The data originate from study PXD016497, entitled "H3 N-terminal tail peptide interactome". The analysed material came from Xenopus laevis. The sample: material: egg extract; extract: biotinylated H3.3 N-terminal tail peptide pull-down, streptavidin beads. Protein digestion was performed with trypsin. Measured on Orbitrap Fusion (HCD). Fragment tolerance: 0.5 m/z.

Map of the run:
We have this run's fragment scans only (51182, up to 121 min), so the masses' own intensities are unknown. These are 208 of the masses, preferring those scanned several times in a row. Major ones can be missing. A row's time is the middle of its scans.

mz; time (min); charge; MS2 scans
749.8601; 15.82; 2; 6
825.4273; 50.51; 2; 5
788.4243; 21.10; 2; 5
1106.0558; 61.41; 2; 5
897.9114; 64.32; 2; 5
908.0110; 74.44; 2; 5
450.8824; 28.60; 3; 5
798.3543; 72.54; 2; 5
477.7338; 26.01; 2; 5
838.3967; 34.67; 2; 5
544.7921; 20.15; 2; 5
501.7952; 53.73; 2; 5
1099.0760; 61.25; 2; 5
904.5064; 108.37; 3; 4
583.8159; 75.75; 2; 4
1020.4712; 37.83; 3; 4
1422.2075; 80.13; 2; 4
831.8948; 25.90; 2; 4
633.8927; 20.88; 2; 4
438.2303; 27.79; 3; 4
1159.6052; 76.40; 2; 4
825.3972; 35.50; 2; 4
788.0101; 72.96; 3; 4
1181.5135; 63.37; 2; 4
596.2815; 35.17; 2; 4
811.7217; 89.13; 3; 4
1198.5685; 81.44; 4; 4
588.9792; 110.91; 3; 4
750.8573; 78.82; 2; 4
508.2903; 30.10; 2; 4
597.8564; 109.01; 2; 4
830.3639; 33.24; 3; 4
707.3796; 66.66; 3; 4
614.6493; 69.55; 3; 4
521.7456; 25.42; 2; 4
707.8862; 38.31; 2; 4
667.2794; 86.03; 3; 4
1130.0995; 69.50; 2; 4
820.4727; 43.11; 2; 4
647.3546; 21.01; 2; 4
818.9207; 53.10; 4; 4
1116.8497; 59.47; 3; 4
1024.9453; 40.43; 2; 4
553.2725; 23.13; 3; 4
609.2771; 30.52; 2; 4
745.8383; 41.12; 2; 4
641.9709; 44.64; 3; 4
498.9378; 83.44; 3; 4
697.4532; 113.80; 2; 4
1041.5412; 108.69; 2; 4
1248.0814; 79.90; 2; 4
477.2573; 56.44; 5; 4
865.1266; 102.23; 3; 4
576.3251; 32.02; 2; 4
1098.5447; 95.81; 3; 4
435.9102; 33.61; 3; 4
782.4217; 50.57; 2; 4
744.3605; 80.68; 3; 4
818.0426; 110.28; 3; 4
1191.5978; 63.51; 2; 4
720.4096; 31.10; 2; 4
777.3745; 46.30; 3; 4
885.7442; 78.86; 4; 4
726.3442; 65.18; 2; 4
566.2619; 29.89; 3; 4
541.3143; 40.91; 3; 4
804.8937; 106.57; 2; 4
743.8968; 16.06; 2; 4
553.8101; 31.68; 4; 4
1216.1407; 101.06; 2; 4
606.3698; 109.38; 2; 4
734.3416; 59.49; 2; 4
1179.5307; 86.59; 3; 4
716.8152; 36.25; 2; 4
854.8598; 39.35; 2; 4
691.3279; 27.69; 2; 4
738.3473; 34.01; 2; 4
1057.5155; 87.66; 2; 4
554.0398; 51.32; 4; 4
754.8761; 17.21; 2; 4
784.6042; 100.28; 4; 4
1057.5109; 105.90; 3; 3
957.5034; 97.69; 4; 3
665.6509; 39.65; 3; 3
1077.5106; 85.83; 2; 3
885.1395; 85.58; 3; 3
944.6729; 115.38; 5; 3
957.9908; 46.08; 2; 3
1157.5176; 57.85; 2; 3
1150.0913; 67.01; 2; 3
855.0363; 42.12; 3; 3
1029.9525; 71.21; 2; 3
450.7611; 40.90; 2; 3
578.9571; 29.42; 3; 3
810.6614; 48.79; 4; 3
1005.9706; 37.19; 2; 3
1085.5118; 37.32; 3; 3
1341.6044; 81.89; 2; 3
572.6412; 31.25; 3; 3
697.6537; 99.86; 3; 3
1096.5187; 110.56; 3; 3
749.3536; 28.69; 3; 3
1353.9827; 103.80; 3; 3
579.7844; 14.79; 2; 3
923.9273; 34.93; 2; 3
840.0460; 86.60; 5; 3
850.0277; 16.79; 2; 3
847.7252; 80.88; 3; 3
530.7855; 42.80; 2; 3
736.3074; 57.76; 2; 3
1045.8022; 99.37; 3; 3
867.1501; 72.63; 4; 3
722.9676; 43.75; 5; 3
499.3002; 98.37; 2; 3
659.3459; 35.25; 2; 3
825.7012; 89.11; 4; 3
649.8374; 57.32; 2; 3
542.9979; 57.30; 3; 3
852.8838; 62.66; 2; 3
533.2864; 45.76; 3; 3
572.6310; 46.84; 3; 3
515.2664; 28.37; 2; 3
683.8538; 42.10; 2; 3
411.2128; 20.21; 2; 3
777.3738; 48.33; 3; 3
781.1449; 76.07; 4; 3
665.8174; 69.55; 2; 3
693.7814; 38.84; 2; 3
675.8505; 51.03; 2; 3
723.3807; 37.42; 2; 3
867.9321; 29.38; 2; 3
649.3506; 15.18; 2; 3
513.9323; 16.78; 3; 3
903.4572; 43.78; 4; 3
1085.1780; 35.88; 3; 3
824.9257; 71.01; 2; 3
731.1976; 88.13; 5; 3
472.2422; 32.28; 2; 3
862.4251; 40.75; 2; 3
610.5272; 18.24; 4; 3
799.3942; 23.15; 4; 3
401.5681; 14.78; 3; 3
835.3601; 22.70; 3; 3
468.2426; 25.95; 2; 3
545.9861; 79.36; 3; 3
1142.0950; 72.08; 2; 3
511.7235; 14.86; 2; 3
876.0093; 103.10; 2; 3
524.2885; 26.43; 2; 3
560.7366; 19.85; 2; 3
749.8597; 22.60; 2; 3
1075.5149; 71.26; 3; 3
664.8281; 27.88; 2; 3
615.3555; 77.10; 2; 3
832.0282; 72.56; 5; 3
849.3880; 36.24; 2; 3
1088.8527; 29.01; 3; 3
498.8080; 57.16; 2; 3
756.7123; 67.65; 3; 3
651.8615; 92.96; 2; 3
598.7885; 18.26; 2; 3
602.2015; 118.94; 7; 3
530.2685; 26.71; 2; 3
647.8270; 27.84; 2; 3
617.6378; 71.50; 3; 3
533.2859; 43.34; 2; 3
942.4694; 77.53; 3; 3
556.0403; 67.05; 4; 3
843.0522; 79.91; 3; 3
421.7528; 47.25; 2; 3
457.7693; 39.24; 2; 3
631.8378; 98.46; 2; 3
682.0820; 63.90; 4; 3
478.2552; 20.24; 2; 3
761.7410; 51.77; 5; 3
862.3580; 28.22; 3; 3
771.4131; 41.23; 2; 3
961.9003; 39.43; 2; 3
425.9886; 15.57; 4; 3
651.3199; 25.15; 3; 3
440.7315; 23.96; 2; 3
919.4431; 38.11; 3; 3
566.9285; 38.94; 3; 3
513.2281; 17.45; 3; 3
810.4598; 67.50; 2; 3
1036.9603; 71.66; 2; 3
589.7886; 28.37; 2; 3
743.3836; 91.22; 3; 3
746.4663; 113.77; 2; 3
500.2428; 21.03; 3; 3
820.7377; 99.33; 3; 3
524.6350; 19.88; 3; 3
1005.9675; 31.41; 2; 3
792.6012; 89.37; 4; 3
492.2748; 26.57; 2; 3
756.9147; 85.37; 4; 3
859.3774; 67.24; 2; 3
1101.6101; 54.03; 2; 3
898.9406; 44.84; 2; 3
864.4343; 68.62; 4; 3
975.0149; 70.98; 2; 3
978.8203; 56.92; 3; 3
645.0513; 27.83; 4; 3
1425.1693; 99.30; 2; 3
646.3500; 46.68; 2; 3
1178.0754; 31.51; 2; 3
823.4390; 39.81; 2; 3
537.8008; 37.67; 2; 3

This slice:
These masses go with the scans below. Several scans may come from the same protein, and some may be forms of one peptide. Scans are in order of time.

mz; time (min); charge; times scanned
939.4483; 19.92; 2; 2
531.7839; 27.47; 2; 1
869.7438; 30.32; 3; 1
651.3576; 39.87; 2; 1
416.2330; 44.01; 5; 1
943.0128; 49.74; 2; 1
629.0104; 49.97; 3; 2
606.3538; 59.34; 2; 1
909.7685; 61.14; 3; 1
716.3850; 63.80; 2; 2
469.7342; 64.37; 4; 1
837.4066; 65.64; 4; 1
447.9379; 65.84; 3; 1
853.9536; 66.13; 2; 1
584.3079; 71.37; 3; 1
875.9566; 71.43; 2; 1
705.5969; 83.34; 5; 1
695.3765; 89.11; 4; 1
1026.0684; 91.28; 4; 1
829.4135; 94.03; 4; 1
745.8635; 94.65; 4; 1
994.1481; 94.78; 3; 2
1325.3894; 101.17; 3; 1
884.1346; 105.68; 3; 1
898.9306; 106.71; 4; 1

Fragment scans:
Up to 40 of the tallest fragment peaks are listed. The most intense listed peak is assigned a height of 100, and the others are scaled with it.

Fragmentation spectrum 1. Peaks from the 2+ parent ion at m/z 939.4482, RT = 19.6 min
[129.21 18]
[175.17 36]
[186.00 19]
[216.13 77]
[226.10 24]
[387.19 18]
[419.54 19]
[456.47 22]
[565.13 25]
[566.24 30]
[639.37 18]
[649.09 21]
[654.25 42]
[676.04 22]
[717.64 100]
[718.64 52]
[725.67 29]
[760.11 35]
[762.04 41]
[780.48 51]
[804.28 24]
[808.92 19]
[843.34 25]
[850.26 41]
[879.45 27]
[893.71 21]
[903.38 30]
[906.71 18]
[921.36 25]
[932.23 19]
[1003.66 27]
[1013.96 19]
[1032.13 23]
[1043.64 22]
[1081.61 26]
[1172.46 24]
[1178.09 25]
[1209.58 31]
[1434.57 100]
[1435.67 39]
Match: SQVEPQGASDVSGAPSAYK (strong, 90%)
Interpreted peaks: 129.21 -> y1-H2O, 216.13 -> b2, 565.13 -> y5, 717.64 -> y15++, 780.48 -> y8, 879.45 -> y9, 1081.61 -> y11, 1209.58 -> y13, 1434.57 -> y15, 1435.67 -> y15 M+1

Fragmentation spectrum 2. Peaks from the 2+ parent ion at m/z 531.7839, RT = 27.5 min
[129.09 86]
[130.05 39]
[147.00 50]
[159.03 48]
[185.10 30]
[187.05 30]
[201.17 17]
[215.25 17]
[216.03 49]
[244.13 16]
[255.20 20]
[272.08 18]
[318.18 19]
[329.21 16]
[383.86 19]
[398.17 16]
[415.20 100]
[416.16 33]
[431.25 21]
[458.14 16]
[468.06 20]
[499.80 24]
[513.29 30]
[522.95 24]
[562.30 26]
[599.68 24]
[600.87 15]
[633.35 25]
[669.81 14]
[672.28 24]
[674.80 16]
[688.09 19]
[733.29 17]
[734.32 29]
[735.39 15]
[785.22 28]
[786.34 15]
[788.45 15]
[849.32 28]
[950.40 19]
Match: TGGLTAFPGNK (very strong, 99%)
Interpreted peaks: 129.09 -> y1-H2O, 147.00 -> y1, 159.03 -> b2, 216.03 -> b3, 244.13 -> y2-NH3, 318.18 -> y3, 329.21 -> b4, 398.17 -> y4-NH3, 415.20 -> y4, 416.16 -> y4 M+1, 522.95 -> prec-H2O++, 562.30 -> y5, 633.35 -> y6, 734.32 -> y7, 735.39 -> y7 M+1

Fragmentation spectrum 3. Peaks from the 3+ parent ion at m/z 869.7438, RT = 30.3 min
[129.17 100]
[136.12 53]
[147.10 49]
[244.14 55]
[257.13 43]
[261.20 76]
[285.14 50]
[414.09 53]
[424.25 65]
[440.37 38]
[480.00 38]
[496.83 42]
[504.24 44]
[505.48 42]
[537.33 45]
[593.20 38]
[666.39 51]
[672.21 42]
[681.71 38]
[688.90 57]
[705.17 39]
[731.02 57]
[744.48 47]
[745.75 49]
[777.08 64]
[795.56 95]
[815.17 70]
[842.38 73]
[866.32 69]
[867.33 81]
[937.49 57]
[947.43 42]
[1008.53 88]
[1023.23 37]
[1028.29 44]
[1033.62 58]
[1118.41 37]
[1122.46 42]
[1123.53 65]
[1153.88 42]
Match: GNLEKPASTEAN[+0.9840]GSQNAAAEELYNK (moderate, 65%); GNLEKPASTEANGSQN[+0.9840]AAAEELYNK (very weak, 20%); GNLEKPASTEANGSQ[+0.9840]NAAAEELYNK (very weak, 5%)
Interpreted peaks for the leading candidate: 129.17 -> y1-H2O, 136.12 -> imm. Y, 147.10 -> y1, 257.13 -> a3, 261.20 -> y2, 285.14 -> b3, 424.25 -> y3, 537.33 -> y4, 666.39 -> y5, 795.56 -> y6, 866.32 -> y7, 937.49 -> y8, 1008.53 -> y9, 1033.62 -> y20++, 1122.46 -> y10

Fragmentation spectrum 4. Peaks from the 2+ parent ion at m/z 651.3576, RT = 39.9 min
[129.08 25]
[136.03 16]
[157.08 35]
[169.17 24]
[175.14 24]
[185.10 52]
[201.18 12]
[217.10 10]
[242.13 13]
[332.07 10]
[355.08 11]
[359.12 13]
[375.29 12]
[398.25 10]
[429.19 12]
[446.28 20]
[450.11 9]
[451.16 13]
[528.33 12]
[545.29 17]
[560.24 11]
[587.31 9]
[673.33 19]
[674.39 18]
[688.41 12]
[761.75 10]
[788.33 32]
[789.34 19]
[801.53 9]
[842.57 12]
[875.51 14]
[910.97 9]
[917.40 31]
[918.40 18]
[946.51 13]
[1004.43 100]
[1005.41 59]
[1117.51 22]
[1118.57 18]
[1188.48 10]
Match: LAISEDQVATVR (very strong, 99%)
Interpreted peaks: 157.08 -> a2, 175.14 -> y1, 185.10 -> b2, 375.29 -> y3, 429.19 -> y4-NH3, 446.28 -> y4, 528.33 -> y5-NH3, 545.29 -> y5, 673.33 -> y6, 788.33 -> y7, 789.34 -> y7 M+1, 917.40 -> y8, 918.40 -> y8 M+1, 1004.43 -> y9, 1005.41 -> y9 M+1, 1117.51 -> y10, 1118.57 -> y10 M+1, 1188.48 -> y11

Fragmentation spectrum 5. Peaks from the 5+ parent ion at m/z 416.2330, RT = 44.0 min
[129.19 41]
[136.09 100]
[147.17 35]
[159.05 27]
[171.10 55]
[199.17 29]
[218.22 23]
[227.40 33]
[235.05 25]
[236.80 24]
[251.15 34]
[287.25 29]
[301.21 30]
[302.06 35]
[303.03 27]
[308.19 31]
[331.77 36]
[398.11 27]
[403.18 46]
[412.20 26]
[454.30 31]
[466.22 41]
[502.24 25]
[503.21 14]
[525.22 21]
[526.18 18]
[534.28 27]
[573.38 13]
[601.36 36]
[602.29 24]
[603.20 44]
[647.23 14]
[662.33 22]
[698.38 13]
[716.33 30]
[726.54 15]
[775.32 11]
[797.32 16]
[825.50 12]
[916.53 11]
Match: VVVRFPPEASGYLHIGHAK (very strong, 99%)
Interpreted peaks: 129.19 -> y1-H2O, 136.09 -> imm. Y, 147.17 -> y1, 171.10 -> a2, 199.17 -> b2, 218.22 -> y2, 301.21 -> b5++, 331.77 -> y6++, 412.20 -> y4, 454.30 -> b4, 525.22 -> y5, 573.38 -> a5, 601.36 -> b5, 662.33 -> y6, 698.38 -> b6, 775.32 -> y7

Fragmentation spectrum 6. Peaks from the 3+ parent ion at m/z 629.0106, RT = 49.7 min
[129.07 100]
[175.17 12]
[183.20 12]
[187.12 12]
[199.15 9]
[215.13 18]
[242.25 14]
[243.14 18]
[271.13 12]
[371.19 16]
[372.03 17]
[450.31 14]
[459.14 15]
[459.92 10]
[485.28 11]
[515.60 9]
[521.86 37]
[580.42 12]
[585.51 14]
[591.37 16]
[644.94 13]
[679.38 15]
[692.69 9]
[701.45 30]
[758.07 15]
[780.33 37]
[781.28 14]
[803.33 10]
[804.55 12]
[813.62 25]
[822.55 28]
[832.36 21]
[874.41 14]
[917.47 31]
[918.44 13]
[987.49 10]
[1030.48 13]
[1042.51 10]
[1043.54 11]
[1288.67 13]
Match: LKEILEEIHTNLYNR (very strong, 99%)
Interpreted peaks: 175.17 -> y1, 242.25 -> b2, 243.14 -> b4++, 271.13 -> y2-H2O, 371.19 -> b3, 450.31 -> y7-H2O++, 459.14 -> y7++, 485.28 -> b8++, 515.60 -> y8++, 580.42 -> y9++ or b5-NH3, 591.37 -> y14+++, 644.94 -> y10++, 679.38 -> y5, 701.45 -> y11++, 758.07 -> y12++, 780.33 -> y6, 781.28 -> y6 M+1, 813.62 -> y13-H2O++, 822.55 -> y13++, 917.47 -> y7, 918.44 -> y7 M+1, 1030.48 -> y8, 1288.67 -> y10

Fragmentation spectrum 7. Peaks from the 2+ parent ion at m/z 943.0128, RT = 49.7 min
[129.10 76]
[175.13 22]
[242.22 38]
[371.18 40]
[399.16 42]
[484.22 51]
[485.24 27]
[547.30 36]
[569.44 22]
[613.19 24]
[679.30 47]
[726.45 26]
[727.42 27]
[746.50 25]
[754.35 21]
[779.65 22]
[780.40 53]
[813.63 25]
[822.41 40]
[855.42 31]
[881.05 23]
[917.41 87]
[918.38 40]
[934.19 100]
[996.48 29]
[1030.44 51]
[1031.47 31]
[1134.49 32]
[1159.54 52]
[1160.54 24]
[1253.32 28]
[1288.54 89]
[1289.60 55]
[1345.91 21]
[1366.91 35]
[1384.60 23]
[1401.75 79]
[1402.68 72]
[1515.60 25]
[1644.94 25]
The same neutral mass as scan 6, at another charge and at about the same time. Shared peaks include that scan's b3, y1, y5, y6, y7, y8, y10 and y13++.
Match: LKEILEEIHTNLYNR (very strong, 99%)
Interpreted peaks: 175.13 -> y1, 242.22 -> b2, 371.18 -> b3, 484.22 -> b4, 547.30 -> y4-H2O, 569.44 -> a5, 679.30 -> y5, 726.45 -> b6, 780.40 -> y6, 813.63 -> y13-H2O++, 822.41 -> y13++, 855.42 -> b7, 917.41 -> y7, 918.38 -> y7 M+1, 934.19 -> prec-H2O++, 1030.44 -> y8, 1031.47 -> y8 M+1, 1159.54 -> y9, 1160.54 -> y9 M+1, 1288.54 -> y10, 1289.60 -> y10 M+1, 1384.60 -> y11-NH3, 1401.75 -> y11, 1402.68 -> y11 M+1

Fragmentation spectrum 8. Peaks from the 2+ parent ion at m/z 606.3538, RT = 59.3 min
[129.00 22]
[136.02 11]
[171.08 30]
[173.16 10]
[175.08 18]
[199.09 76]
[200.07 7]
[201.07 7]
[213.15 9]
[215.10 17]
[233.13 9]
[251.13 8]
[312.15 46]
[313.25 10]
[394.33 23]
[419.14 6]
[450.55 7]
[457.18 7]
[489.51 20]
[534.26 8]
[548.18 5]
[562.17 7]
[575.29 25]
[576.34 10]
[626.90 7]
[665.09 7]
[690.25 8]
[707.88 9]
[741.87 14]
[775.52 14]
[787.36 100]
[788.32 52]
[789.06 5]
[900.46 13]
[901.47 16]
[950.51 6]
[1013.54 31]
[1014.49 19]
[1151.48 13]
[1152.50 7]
Match: VVLLPDSALER (very strong, 99%)
Interpreted peaks: 171.08 -> a2, 175.08 -> y1, 199.09 -> b2, 312.15 -> b3, 394.33 -> y7++, 575.29 -> y5, 576.34 -> y5 M+1, 690.25 -> y6, 787.36 -> y7, 788.32 -> y7 M+1, 900.46 -> y8, 1013.54 -> y9, 1014.49 -> y9 M+1

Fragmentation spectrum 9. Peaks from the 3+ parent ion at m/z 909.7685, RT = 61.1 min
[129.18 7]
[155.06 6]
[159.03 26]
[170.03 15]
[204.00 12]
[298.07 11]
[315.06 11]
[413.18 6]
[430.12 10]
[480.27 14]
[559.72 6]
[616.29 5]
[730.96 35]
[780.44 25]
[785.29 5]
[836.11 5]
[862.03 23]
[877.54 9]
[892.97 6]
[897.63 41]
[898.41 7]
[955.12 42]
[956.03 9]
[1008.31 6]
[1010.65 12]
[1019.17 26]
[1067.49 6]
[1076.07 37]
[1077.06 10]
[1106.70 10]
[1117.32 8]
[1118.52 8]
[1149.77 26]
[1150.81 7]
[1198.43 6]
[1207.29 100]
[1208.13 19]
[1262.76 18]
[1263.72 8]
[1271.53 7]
Match: WQDFNQDAYVGATVVRPGQDAYAR (very strong, 99%)
Interpreted peaks: 159.03 -> imm. W, 298.07 -> b2-NH3 or y5++, 315.06 -> b2, 413.18 -> b3-NH3, 430.12 -> b3, 480.27 -> y4, 616.29 -> y11++, 730.96 -> y14++, 780.44 -> y7 or y15++, 862.03 -> y16++, 877.54 -> y8, 897.63 -> y17++, 955.12 -> y18++, 1019.17 -> y19++, 1076.07 -> y20++, 1149.77 -> y21++, 1207.29 -> y22++, 1271.53 -> y23++

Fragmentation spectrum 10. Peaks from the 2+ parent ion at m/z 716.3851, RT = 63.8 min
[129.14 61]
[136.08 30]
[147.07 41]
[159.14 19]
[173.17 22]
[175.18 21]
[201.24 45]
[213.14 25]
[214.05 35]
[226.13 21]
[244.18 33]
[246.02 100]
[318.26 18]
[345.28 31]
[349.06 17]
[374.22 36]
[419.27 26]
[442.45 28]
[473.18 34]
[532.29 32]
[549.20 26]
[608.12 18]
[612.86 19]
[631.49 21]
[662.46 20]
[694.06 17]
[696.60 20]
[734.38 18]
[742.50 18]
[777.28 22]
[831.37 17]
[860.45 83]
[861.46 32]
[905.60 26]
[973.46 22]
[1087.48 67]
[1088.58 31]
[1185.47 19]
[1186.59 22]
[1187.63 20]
Match: MNVNITQVLTGNK (very strong, 99%)
Interpreted peaks: 129.14 -> y1-H2O, 147.07 -> y1, 246.02 -> b2, 318.26 -> y3, 345.28 -> b3, 419.27 -> y4, 532.29 -> y5, 631.49 -> y6, 860.45 -> y8, 861.46 -> y8 M+1, 973.46 -> y9, 1087.48 -> y10, 1088.58 -> y10 M+1, 1186.59 -> y11, 1187.63 -> y11 M+1

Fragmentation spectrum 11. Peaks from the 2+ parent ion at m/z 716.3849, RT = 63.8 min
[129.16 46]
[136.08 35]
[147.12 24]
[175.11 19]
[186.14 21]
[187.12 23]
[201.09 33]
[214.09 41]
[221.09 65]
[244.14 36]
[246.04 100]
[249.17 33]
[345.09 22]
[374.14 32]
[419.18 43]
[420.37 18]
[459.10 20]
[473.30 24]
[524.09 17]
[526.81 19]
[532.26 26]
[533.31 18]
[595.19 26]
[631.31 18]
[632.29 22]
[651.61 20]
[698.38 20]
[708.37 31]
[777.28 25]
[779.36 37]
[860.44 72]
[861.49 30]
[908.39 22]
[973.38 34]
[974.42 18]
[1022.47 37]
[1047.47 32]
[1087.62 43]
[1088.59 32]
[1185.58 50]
The same precursor as scan 10 and at about the same time. Recurring here: that scan's b3, y1, y4, y5, y6, y8, y9 and y10.
Match: MNVNITQVLTGNK (very strong, 99%)
Interpreted peaks: 129.16 -> y1-H2O, 147.12 -> y1, 244.14 -> y2-NH3, 246.04 -> b2, 345.09 -> b3, 419.18 -> y4, 459.10 -> b4, 532.26 -> y5, 631.31 -> y6, 860.44 -> y8, 861.49 -> y8 M+1, 973.38 -> y9, 974.42 -> y9 M+1, 1087.62 -> y10, 1088.59 -> y10 M+1

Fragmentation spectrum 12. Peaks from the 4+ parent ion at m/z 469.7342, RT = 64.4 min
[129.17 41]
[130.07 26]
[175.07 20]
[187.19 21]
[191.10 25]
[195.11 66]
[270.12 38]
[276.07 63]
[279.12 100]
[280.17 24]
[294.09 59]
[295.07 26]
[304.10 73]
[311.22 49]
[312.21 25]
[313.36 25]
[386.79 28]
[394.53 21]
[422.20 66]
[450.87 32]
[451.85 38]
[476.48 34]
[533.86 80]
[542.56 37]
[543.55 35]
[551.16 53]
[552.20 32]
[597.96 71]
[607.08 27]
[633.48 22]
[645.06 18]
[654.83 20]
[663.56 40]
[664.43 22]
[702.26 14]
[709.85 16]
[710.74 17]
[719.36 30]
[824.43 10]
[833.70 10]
Match: LPERDQYRGPGGVM[+15.9949]ER (very strong, 99%)
Interpreted peaks: 175.07 -> y1, 304.10 -> y2, 450.87 -> y3, 451.85 -> b7++, 607.08 -> y5, 633.48 -> y11++, 654.83 -> b12-H2O++, 663.56 -> b12++, 824.43 -> y14-H2O++, 833.70 -> y14++

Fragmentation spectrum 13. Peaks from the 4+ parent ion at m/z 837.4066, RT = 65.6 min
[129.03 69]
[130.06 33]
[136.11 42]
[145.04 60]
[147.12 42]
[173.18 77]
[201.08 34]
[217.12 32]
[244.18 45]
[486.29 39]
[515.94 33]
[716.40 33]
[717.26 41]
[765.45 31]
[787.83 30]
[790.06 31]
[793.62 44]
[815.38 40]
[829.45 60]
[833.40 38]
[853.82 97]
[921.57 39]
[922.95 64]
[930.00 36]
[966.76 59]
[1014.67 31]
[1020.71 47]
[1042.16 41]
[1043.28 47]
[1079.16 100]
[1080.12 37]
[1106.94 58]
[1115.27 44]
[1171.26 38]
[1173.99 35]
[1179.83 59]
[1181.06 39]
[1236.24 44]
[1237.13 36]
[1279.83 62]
Match: ATDGSEDLSLEQQQHYWYTQHLLSLQQK (strong, 90%)
Interpreted peaks: 136.11 -> imm. Y, 145.04 -> a2, 147.12 -> y1, 173.18 -> b2, 716.40 -> y6, 829.45 -> y7, 853.82 -> y20+++, 922.95 -> y14++, 966.76 -> y8, 1020.71 -> y25+++, 1115.27 -> y17++, 1179.83 -> y18++, 1236.24 -> y19++, 1279.83 -> y20++

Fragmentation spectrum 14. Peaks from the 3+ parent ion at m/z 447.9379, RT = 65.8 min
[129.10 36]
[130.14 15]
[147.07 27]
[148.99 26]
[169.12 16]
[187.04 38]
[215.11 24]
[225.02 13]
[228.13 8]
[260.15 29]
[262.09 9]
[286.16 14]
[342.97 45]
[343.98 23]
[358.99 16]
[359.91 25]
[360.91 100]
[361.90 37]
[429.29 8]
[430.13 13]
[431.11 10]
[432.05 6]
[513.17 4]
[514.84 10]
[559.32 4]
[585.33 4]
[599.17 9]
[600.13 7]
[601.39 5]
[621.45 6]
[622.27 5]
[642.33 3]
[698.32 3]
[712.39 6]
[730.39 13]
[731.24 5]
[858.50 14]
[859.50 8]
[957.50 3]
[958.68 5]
Match: VDVAVKELLDLK (very strong, 99%)
Interpreted peaks: 129.10 -> y1-H2O, 147.07 -> y1, 187.04 -> a2, 215.11 -> b2, 260.15 -> y2, 286.16 -> a3, 430.13 -> y7++, 514.84 -> y9++, 601.39 -> y5, 712.39 -> y6-H2O, 730.39 -> y6, 731.24 -> y6 M+1, 858.50 -> y7, 859.50 -> y7 M+1, 957.50 -> y8

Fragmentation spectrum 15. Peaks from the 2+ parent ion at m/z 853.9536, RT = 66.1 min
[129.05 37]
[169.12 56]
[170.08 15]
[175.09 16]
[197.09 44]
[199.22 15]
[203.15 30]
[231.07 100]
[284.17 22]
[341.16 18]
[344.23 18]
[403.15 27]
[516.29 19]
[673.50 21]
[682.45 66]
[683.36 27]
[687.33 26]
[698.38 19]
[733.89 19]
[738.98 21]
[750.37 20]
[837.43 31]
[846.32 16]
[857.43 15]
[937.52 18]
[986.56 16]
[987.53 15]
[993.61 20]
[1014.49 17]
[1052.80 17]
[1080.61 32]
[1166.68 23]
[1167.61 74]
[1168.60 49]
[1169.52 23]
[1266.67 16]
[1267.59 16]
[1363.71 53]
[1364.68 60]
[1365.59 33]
Match: TEIPVSSGVSSFIGQAK (very strong, 99%)
Interpreted peaks: 129.05 -> y1-H2O, 203.15 -> a2, 231.07 -> b2, 344.23 -> b3, 403.15 -> y4, 516.29 -> y5, 673.50 -> y14-H2O++, 682.45 -> y14++, 738.98 -> y15++, 750.37 -> y7, 837.43 -> y8, 993.61 -> y10, 1080.61 -> y11, 1167.61 -> y12, 1168.60 -> y12 M+1, 1266.67 -> y13, 1363.71 -> y14

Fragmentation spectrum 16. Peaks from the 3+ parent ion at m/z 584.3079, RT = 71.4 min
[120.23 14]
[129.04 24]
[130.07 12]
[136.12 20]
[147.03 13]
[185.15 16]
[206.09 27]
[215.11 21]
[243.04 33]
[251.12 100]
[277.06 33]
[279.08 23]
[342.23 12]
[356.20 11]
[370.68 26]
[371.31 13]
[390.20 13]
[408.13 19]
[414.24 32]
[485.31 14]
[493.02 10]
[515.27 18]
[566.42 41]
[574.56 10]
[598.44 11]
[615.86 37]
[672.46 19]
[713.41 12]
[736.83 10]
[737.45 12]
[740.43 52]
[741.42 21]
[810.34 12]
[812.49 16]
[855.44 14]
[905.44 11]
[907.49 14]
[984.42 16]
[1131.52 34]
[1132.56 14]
Match: MFEIVFEDPKTPGLK (very strong, 99%)
Interpreted peaks: 129.04 -> y1-H2O, 147.03 -> y1, 251.12 -> a2, 279.08 -> b2, 370.68 -> y7++, 390.20 -> b3-H2O, 408.13 -> b3, 414.24 -> y4, 493.02 -> y9++, 515.27 -> y5, 566.42 -> y10++, 615.86 -> y11++, 672.46 -> y12++, 736.83 -> y13++, 740.43 -> y7, 741.42 -> y7 M+1, 810.34 -> y14++, 855.44 -> y8, 984.42 -> y9, 1131.52 -> y10, 1132.56 -> y10 M+1

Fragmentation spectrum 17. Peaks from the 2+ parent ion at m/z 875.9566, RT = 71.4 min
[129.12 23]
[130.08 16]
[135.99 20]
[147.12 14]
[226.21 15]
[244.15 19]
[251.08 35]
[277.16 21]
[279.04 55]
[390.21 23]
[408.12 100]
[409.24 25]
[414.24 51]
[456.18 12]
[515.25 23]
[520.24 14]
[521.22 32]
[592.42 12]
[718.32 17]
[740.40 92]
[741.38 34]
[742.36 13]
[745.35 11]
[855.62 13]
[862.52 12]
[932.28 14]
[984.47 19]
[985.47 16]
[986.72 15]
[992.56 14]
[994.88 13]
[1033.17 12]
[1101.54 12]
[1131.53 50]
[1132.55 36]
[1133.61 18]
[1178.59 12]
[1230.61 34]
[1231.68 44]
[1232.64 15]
Same neutral mass as scan 16, in a different charge state and at about the same time. Recurring here: scan 16's b3, y1, y4, y5, y7, y8, y9 and y10.
Match: MFEIVFEDPKTPGLK (very strong, 99%)
Interpreted peaks: 129.12 -> y1-H2O, 147.12 -> y1, 251.08 -> a2, 279.04 -> b2, 390.21 -> b3-H2O, 408.12 -> b3, 409.24 -> b3 M+1, 414.24 -> y4, 515.25 -> y5, 521.22 -> b4, 740.40 -> y7, 741.38 -> y7 M+1, 855.62 -> y8, 984.47 -> y9, 1131.53 -> y10, 1132.55 -> y10 M+1, 1230.61 -> y11

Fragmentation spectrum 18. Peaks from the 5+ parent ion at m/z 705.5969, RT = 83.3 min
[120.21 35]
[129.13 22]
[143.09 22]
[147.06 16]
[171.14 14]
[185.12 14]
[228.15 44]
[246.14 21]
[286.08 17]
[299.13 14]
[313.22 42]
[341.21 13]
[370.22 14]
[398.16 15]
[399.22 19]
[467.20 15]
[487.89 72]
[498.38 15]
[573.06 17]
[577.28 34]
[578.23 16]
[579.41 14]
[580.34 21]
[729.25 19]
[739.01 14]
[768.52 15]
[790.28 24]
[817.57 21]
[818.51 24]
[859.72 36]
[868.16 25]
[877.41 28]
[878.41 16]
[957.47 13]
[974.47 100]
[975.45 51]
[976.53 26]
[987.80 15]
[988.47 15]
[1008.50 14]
Match: IGGIGTVPVGRVETGVLKPGMIVTFAPSNVTTEVK (strong, 90%)
Interpreted peaks: 120.21 -> imm. F, 129.13 -> y1-H2O, 143.09 -> a2, 147.06 -> y1, 171.14 -> b2, 228.15 -> b3 or y2-H2O, 246.14 -> y2, 313.22 -> a4, 341.21 -> b4, 370.22 -> a5, 398.16 -> b5, 487.89 -> y9++, 577.28 -> y5, 578.23 -> y5 M+1, 580.34 -> b7-H2O, 790.28 -> y7, 877.41 -> y8, 878.41 -> y8 M+1, 957.47 -> y9-NH3, 974.47 -> y9, 975.45 -> y9 M+1

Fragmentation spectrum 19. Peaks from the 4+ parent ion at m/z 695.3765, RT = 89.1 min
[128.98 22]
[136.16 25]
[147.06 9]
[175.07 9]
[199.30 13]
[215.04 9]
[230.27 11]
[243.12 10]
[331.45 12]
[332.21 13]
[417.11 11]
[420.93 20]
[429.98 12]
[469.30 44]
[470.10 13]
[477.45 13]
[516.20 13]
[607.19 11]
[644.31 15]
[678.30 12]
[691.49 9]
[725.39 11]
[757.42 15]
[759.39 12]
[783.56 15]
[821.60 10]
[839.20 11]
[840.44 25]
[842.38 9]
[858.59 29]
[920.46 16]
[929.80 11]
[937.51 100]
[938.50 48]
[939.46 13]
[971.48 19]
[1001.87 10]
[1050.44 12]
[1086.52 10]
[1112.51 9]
Match: KEGNASGITLLEALDCIIPPQRPTNK (strong, 90%)
Interpreted peaks: 147.06 -> y1, 215.04 -> b4++, 230.27 -> y4++ or a2, 243.12 -> y2-H2O, 420.93 -> y7++ or b9-H2O++, 429.98 -> b9++, 469.30 -> y8++, 644.31 -> b7, 725.39 -> y6-H2O, 757.42 -> b8, 783.56 -> y14++, 840.44 -> y7, 920.46 -> y8-NH3, 937.51 -> y8, 938.50 -> y8 M+1, 971.48 -> b10

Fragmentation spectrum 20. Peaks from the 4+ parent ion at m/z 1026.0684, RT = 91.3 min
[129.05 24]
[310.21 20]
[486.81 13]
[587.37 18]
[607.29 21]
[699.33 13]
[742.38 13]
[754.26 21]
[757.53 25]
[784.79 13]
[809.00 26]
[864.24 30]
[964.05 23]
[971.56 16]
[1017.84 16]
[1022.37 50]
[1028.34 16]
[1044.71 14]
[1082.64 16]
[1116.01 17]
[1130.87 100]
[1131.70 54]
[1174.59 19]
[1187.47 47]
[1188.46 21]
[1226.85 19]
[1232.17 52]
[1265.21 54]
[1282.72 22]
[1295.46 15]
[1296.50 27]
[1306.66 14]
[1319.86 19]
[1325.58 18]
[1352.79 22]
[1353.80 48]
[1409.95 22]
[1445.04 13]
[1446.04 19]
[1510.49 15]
Compared with scan 19, the neutral mass is about 1322.77 Da heavier. Shared peaks include that scan's b8 and b10. Moved by the same mass, divided by the ion's charge: that scan's y8++ to 1130.87 (y19++ here), y14++ to 1445.04 (y25++ here).
Match: KEGNASGITLLEALDCIIPPQRPTNKPLRLPLQDVYK (strong, 90%)
Interpreted peaks: 129.05 -> y1-H2O, 310.21 -> y2, 587.37 -> b6, 607.29 -> b12++, 699.33 -> b14++, 754.26 -> y19+++, 757.53 -> b8, 864.24 -> y22+++, 971.56 -> b10, 1044.71 -> y27+++, 1116.01 -> y29+++, 1130.87 -> y19++, 1187.47 -> y20++, 1226.85 -> y10-H2O, 1232.17 -> b34+++, 1295.46 -> y22++, 1352.79 -> y23++, 1445.04 -> y25++

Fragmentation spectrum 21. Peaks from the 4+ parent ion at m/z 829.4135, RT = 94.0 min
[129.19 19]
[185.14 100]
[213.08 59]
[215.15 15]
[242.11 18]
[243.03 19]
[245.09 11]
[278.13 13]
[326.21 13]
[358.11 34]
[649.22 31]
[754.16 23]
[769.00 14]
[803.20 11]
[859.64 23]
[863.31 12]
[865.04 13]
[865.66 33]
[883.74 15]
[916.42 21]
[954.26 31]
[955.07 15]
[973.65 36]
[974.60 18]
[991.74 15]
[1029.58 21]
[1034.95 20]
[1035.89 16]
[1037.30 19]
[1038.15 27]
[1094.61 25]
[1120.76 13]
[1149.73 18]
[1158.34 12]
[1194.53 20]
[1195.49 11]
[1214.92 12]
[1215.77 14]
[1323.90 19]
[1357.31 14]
Match: VILEDVSMLQIKPDQFTYTSDHFDTIMK (strong, 90%)
Interpreted peaks: 129.19 -> y1-H2O, 185.14 -> a2, 213.08 -> b2, 278.13 -> y2, 326.21 -> b3, 649.22 -> y16+++, 754.16 -> y6, 954.26 -> y24+++, 973.65 -> y16++, 1034.95 -> y26+++, 1037.30 -> y17++, 1158.34 -> y19++, 1194.53 -> y10, 1195.49 -> y10 M+1, 1214.92 -> y20++, 1323.90 -> y22++, 1357.31 -> y11

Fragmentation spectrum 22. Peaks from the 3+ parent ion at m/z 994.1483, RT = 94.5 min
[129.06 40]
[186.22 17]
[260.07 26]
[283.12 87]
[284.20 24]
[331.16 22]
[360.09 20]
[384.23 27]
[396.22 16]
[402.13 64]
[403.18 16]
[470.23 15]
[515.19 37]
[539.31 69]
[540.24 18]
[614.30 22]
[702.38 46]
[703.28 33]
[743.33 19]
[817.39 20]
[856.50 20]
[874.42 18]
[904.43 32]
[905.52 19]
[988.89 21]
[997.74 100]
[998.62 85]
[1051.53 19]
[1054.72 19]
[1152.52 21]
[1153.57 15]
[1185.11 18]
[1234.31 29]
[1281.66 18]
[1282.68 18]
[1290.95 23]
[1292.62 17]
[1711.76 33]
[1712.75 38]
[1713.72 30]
Match: SGDAAIVEMIPGKPMCVETFSDYPPLGR (very strong, 99%)
Interpreted peaks: 260.07 -> b3, 331.16 -> b4, 384.23 -> b5-H2O, 402.13 -> b5, 403.18 -> b5 M+1, 515.19 -> b6, 539.31 -> y5, 540.24 -> y5 M+1, 614.30 -> b7, 702.38 -> y6, 743.33 -> b8, 817.39 -> y7, 856.50 -> y15++, 874.42 -> b9, 904.43 -> y8, 905.52 -> y8 M+1, 997.74 -> y18++, 1051.53 -> y9, 1152.52 -> y10, 1153.57 -> y10 M+1, 1281.66 -> y11, 1282.68 -> y11 M+1, 1711.76 -> y15, 1712.75 -> y15 M+1

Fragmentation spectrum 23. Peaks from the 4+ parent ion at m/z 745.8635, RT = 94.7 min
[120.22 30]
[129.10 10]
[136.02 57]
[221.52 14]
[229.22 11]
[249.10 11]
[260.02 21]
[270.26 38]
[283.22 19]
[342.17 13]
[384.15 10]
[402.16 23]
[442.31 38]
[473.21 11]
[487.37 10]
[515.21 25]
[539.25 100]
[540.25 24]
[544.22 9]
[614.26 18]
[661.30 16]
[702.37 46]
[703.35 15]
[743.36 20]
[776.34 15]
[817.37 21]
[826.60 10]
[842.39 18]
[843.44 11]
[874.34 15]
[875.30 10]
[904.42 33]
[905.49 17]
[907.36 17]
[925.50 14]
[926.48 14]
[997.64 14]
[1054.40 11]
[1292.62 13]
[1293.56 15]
Same neutral mass as scan 22, at another charge and at about the same time. The peaks in common include that scan's b7, b8, b9, y5, y6, y7, y8 and y18++.
Match: SGDAAIVEMIPGKPMCVETFSDYPPLGR (strong, 90%)
Interpreted peaks: 136.02 -> imm. Y, 221.52 -> y4++, 260.02 -> b3, 270.26 -> y5++, 384.15 -> b5-H2O, 402.16 -> b5, 442.31 -> y4, 515.21 -> b6, 539.25 -> y5, 540.25 -> y5 M+1, 614.26 -> b7, 702.37 -> y6, 703.35 -> y6 M+1, 743.36 -> b8, 817.37 -> y7, 874.34 -> b9, 875.30 -> b9 M+1, 904.42 -> y8, 905.49 -> y8 M+1, 997.64 -> y18++, 1054.40 -> y19++

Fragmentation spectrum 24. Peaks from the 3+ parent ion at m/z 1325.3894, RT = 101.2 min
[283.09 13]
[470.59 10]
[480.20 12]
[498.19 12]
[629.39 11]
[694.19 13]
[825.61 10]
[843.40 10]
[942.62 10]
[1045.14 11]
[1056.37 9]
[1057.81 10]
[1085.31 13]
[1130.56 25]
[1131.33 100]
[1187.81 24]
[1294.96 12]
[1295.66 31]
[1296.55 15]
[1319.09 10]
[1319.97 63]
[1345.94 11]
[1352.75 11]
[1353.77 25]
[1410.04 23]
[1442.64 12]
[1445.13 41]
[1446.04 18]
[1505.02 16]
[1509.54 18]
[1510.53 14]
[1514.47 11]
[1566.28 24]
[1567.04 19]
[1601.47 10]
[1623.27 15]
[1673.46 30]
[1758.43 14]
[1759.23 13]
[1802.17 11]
Against scan 20, this peptide measures about 127.10 Da lighter. The peaks in common include scan 20's y19++, y20++, y22++ and y25++.
Match: EGNASGITLLEALDCIIPPQRPTNKPLRLPLQ[+0.9840]DVYK (moderate, 70%)
Interpreted peaks: 283.09 -> b3-H2O, 498.19 -> b6-H2O, 629.39 -> b7, 843.40 -> b9, 1085.31 -> b11, 1131.33 -> y19++, 1187.81 -> y20++, 1295.66 -> y22++, 1410.04 -> y24++, 1445.13 -> y25++, 1566.28 -> y27++, 1623.27 -> y28++, 1673.46 -> y29++, 1758.43 -> y31++, 1802.17 -> y32++

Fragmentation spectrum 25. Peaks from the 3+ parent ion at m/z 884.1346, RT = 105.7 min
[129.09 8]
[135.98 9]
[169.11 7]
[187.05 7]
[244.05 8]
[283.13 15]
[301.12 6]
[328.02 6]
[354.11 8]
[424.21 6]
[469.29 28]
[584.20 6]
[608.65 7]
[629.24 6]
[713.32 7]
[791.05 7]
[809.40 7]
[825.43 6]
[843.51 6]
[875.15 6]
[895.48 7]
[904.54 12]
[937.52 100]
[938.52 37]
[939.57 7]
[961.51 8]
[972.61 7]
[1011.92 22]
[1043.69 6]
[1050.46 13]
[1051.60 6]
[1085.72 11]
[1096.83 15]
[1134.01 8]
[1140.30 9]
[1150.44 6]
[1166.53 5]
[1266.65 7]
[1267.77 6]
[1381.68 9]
Against scan 19, the neutral mass is about 128.09 Da lighter. The peaks in common include that scan's y8 and y8++. Moved by the same mass: that scan's b8 to 629.24 (b7 here), b10 to 843.51 (b9 here).
Match: EGNASGITLLEALDCIIPPQRPTNK (very strong, 99%)
Interpreted peaks: 129.09 -> y1-H2O, 169.11 -> b2-H2O, 187.05 -> b2, 244.05 -> y2-NH3, 283.13 -> b3-H2O, 301.12 -> b3, 354.11 -> b4-H2O, 469.29 -> y8++, 629.24 -> b7, 713.32 -> b8-NH3, 825.43 -> b9-H2O, 843.51 -> b9, 895.48 -> y16-H2O++, 904.54 -> y16++, 937.52 -> y8, 938.52 -> y8 M+1, 961.51 -> y17++, 1011.92 -> y18++, 1050.46 -> y9, 1051.60 -> y9 M+1, 1096.83 -> y20++ or b21++, 1140.30 -> y21++, 1166.53 -> y22-H2O++, 1266.65 -> y11, 1267.77 -> y11 M+1, 1381.68 -> y12

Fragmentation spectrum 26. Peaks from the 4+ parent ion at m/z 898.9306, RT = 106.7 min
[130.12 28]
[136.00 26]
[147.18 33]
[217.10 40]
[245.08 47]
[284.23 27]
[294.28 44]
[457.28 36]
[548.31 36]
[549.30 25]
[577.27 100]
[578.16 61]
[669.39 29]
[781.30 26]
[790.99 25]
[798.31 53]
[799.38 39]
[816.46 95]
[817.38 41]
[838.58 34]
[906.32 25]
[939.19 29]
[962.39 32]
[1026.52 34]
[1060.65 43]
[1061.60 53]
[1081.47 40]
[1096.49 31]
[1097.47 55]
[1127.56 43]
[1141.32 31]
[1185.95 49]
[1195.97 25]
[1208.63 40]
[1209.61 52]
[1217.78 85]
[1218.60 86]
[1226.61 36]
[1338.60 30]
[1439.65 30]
Match: IGYNPATVPFVPISGWHGDNMLEASTNM[+15.9949]PWFK (strong, 90%)
Interpreted peaks: 130.12 -> y1-NH3, 136.00 -> imm. Y, 147.18 -> y1, 294.28 -> y2, 577.27 -> y4, 816.46 -> b8, 817.38 -> b8 M+1, 838.58 -> y6, 1026.52 -> y8, 1060.65 -> b10, 1097.47 -> y9, 1127.56 -> b21++, 1208.63 -> y10-H2O or y21-H2O++, 1217.78 -> y21++, 1226.61 -> y10

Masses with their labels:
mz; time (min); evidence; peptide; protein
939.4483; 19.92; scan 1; SQVEPQGASDVSGAPSAYK; ylpm1.L
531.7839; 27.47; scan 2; TGGLTAFPGNK; ylpm1.L
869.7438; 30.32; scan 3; GNLEKPASTEAN[+0.9840]GSQNAAAEELYNK (site uncertain); eprs1.L
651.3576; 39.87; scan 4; LAISEDQVATVR; eml4
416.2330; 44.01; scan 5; VVVRFPPEASGYLHIGHAK; eprs1.L
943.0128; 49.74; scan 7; LKEILEEIHTNLYNR; eprs1.L
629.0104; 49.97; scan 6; LKEILEEIHTNLYNR; eprs1.L
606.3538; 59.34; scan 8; VVLLPDSALER; ylpm1.L
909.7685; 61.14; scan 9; WQDFNQDAYVGATVVRPGQDAYAR; galnt2.L
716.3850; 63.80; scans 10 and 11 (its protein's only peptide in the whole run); MNVNITQVLTGNK; otud4.S (rests on one peptide)
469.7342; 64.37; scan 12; LPERDQYRGPGGVM[+15.9949]ER; ylpm1.L
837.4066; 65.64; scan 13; ATDGSEDLSLEQQQHYWYTQHLLSLQQK; ylpm1.L
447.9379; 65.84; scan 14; VDVAVKELLDLK; eprs1.L
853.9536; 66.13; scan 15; TEIPVSSGVSSFIGQAK; ylpm1.L
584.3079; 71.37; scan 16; MFEIVFEDPKTPGLK; eprs1.L
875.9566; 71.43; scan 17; MFEIVFEDPKTPGLK; eprs1.L
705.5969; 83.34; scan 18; IGGIGTVPVGRVETGVLKPGMIVTFAPSNVTTEVK; Elongation factor 1-alpha, oocyte form (P17508) (or a close relative)
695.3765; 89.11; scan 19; KEGNASGITLLEALDCIIPPQRPTNK; Elongation factor 1-alpha, oocyte form (P17508)
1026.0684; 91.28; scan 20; KEGNASGITLLEALDCIIPPQRPTNKPLRLPLQDVYK; Elongation factor 1-alpha, oocyte form (P17508)
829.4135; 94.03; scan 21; VILEDVSMLQIKPDQFTYTSDHFDTIMK; eprs1.L
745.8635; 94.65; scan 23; SGDAAIVEMIPGKPMCVETFSDYPPLGR; Elongation factor 1-alpha, oocyte form (P17508)
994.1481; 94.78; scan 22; SGDAAIVEMIPGKPMCVETFSDYPPLGR; Elongation factor 1-alpha, oocyte form (P17508)
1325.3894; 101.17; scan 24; EGNASGITLLEALDCIIPPQRPTNKPLRLPLQ[+0.9840]DVYK (uncertain); Elongation factor 1-alpha, oocyte form (P17508), if the peptide is right
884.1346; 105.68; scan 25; EGNASGITLLEALDCIIPPQRPTNK; Elongation factor 1-alpha, oocyte form (P17508)
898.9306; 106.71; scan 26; IGYNPATVPFVPISGWHGDNMLEASTNM[+15.9949]PWFK; Elongation factor 1-alpha, oocyte form (P17508) (or a close relative)

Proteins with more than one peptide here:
- Scans 1, 2, 8, 12, 13 and 15: 6 peptides of YLP motif-containing protein 1 (ylpm1.L, A0A1L8F978). These scans cover residues 176-203, 675-693, 1165-1175, 1183-1199, 1879-1894 and 2227-2237 of its 2701 residues.
- Scans 3, 5, 6, 7, 14, 16, 17 and 21: 6 peptides of Bifunctional glutamate/proline--tRNA ligase (eprs1.L, A0A8J1KP01). These scans cover residues 238-256, 291-318, 1156-1180, 1201-1212, 1520-1534 and 1670-1684 of its 1781 residues.
- Scans 18, 19, 20, 22, 23, 25 and 26: 6 peptides of Elongation factor 1-alpha, oocyte form (P17508). These scans cover residues 181-212, 219-290 and 396-423 of its 461 residues. 2 of the peptides could also come from a close relative. Scan 24 may belong here too.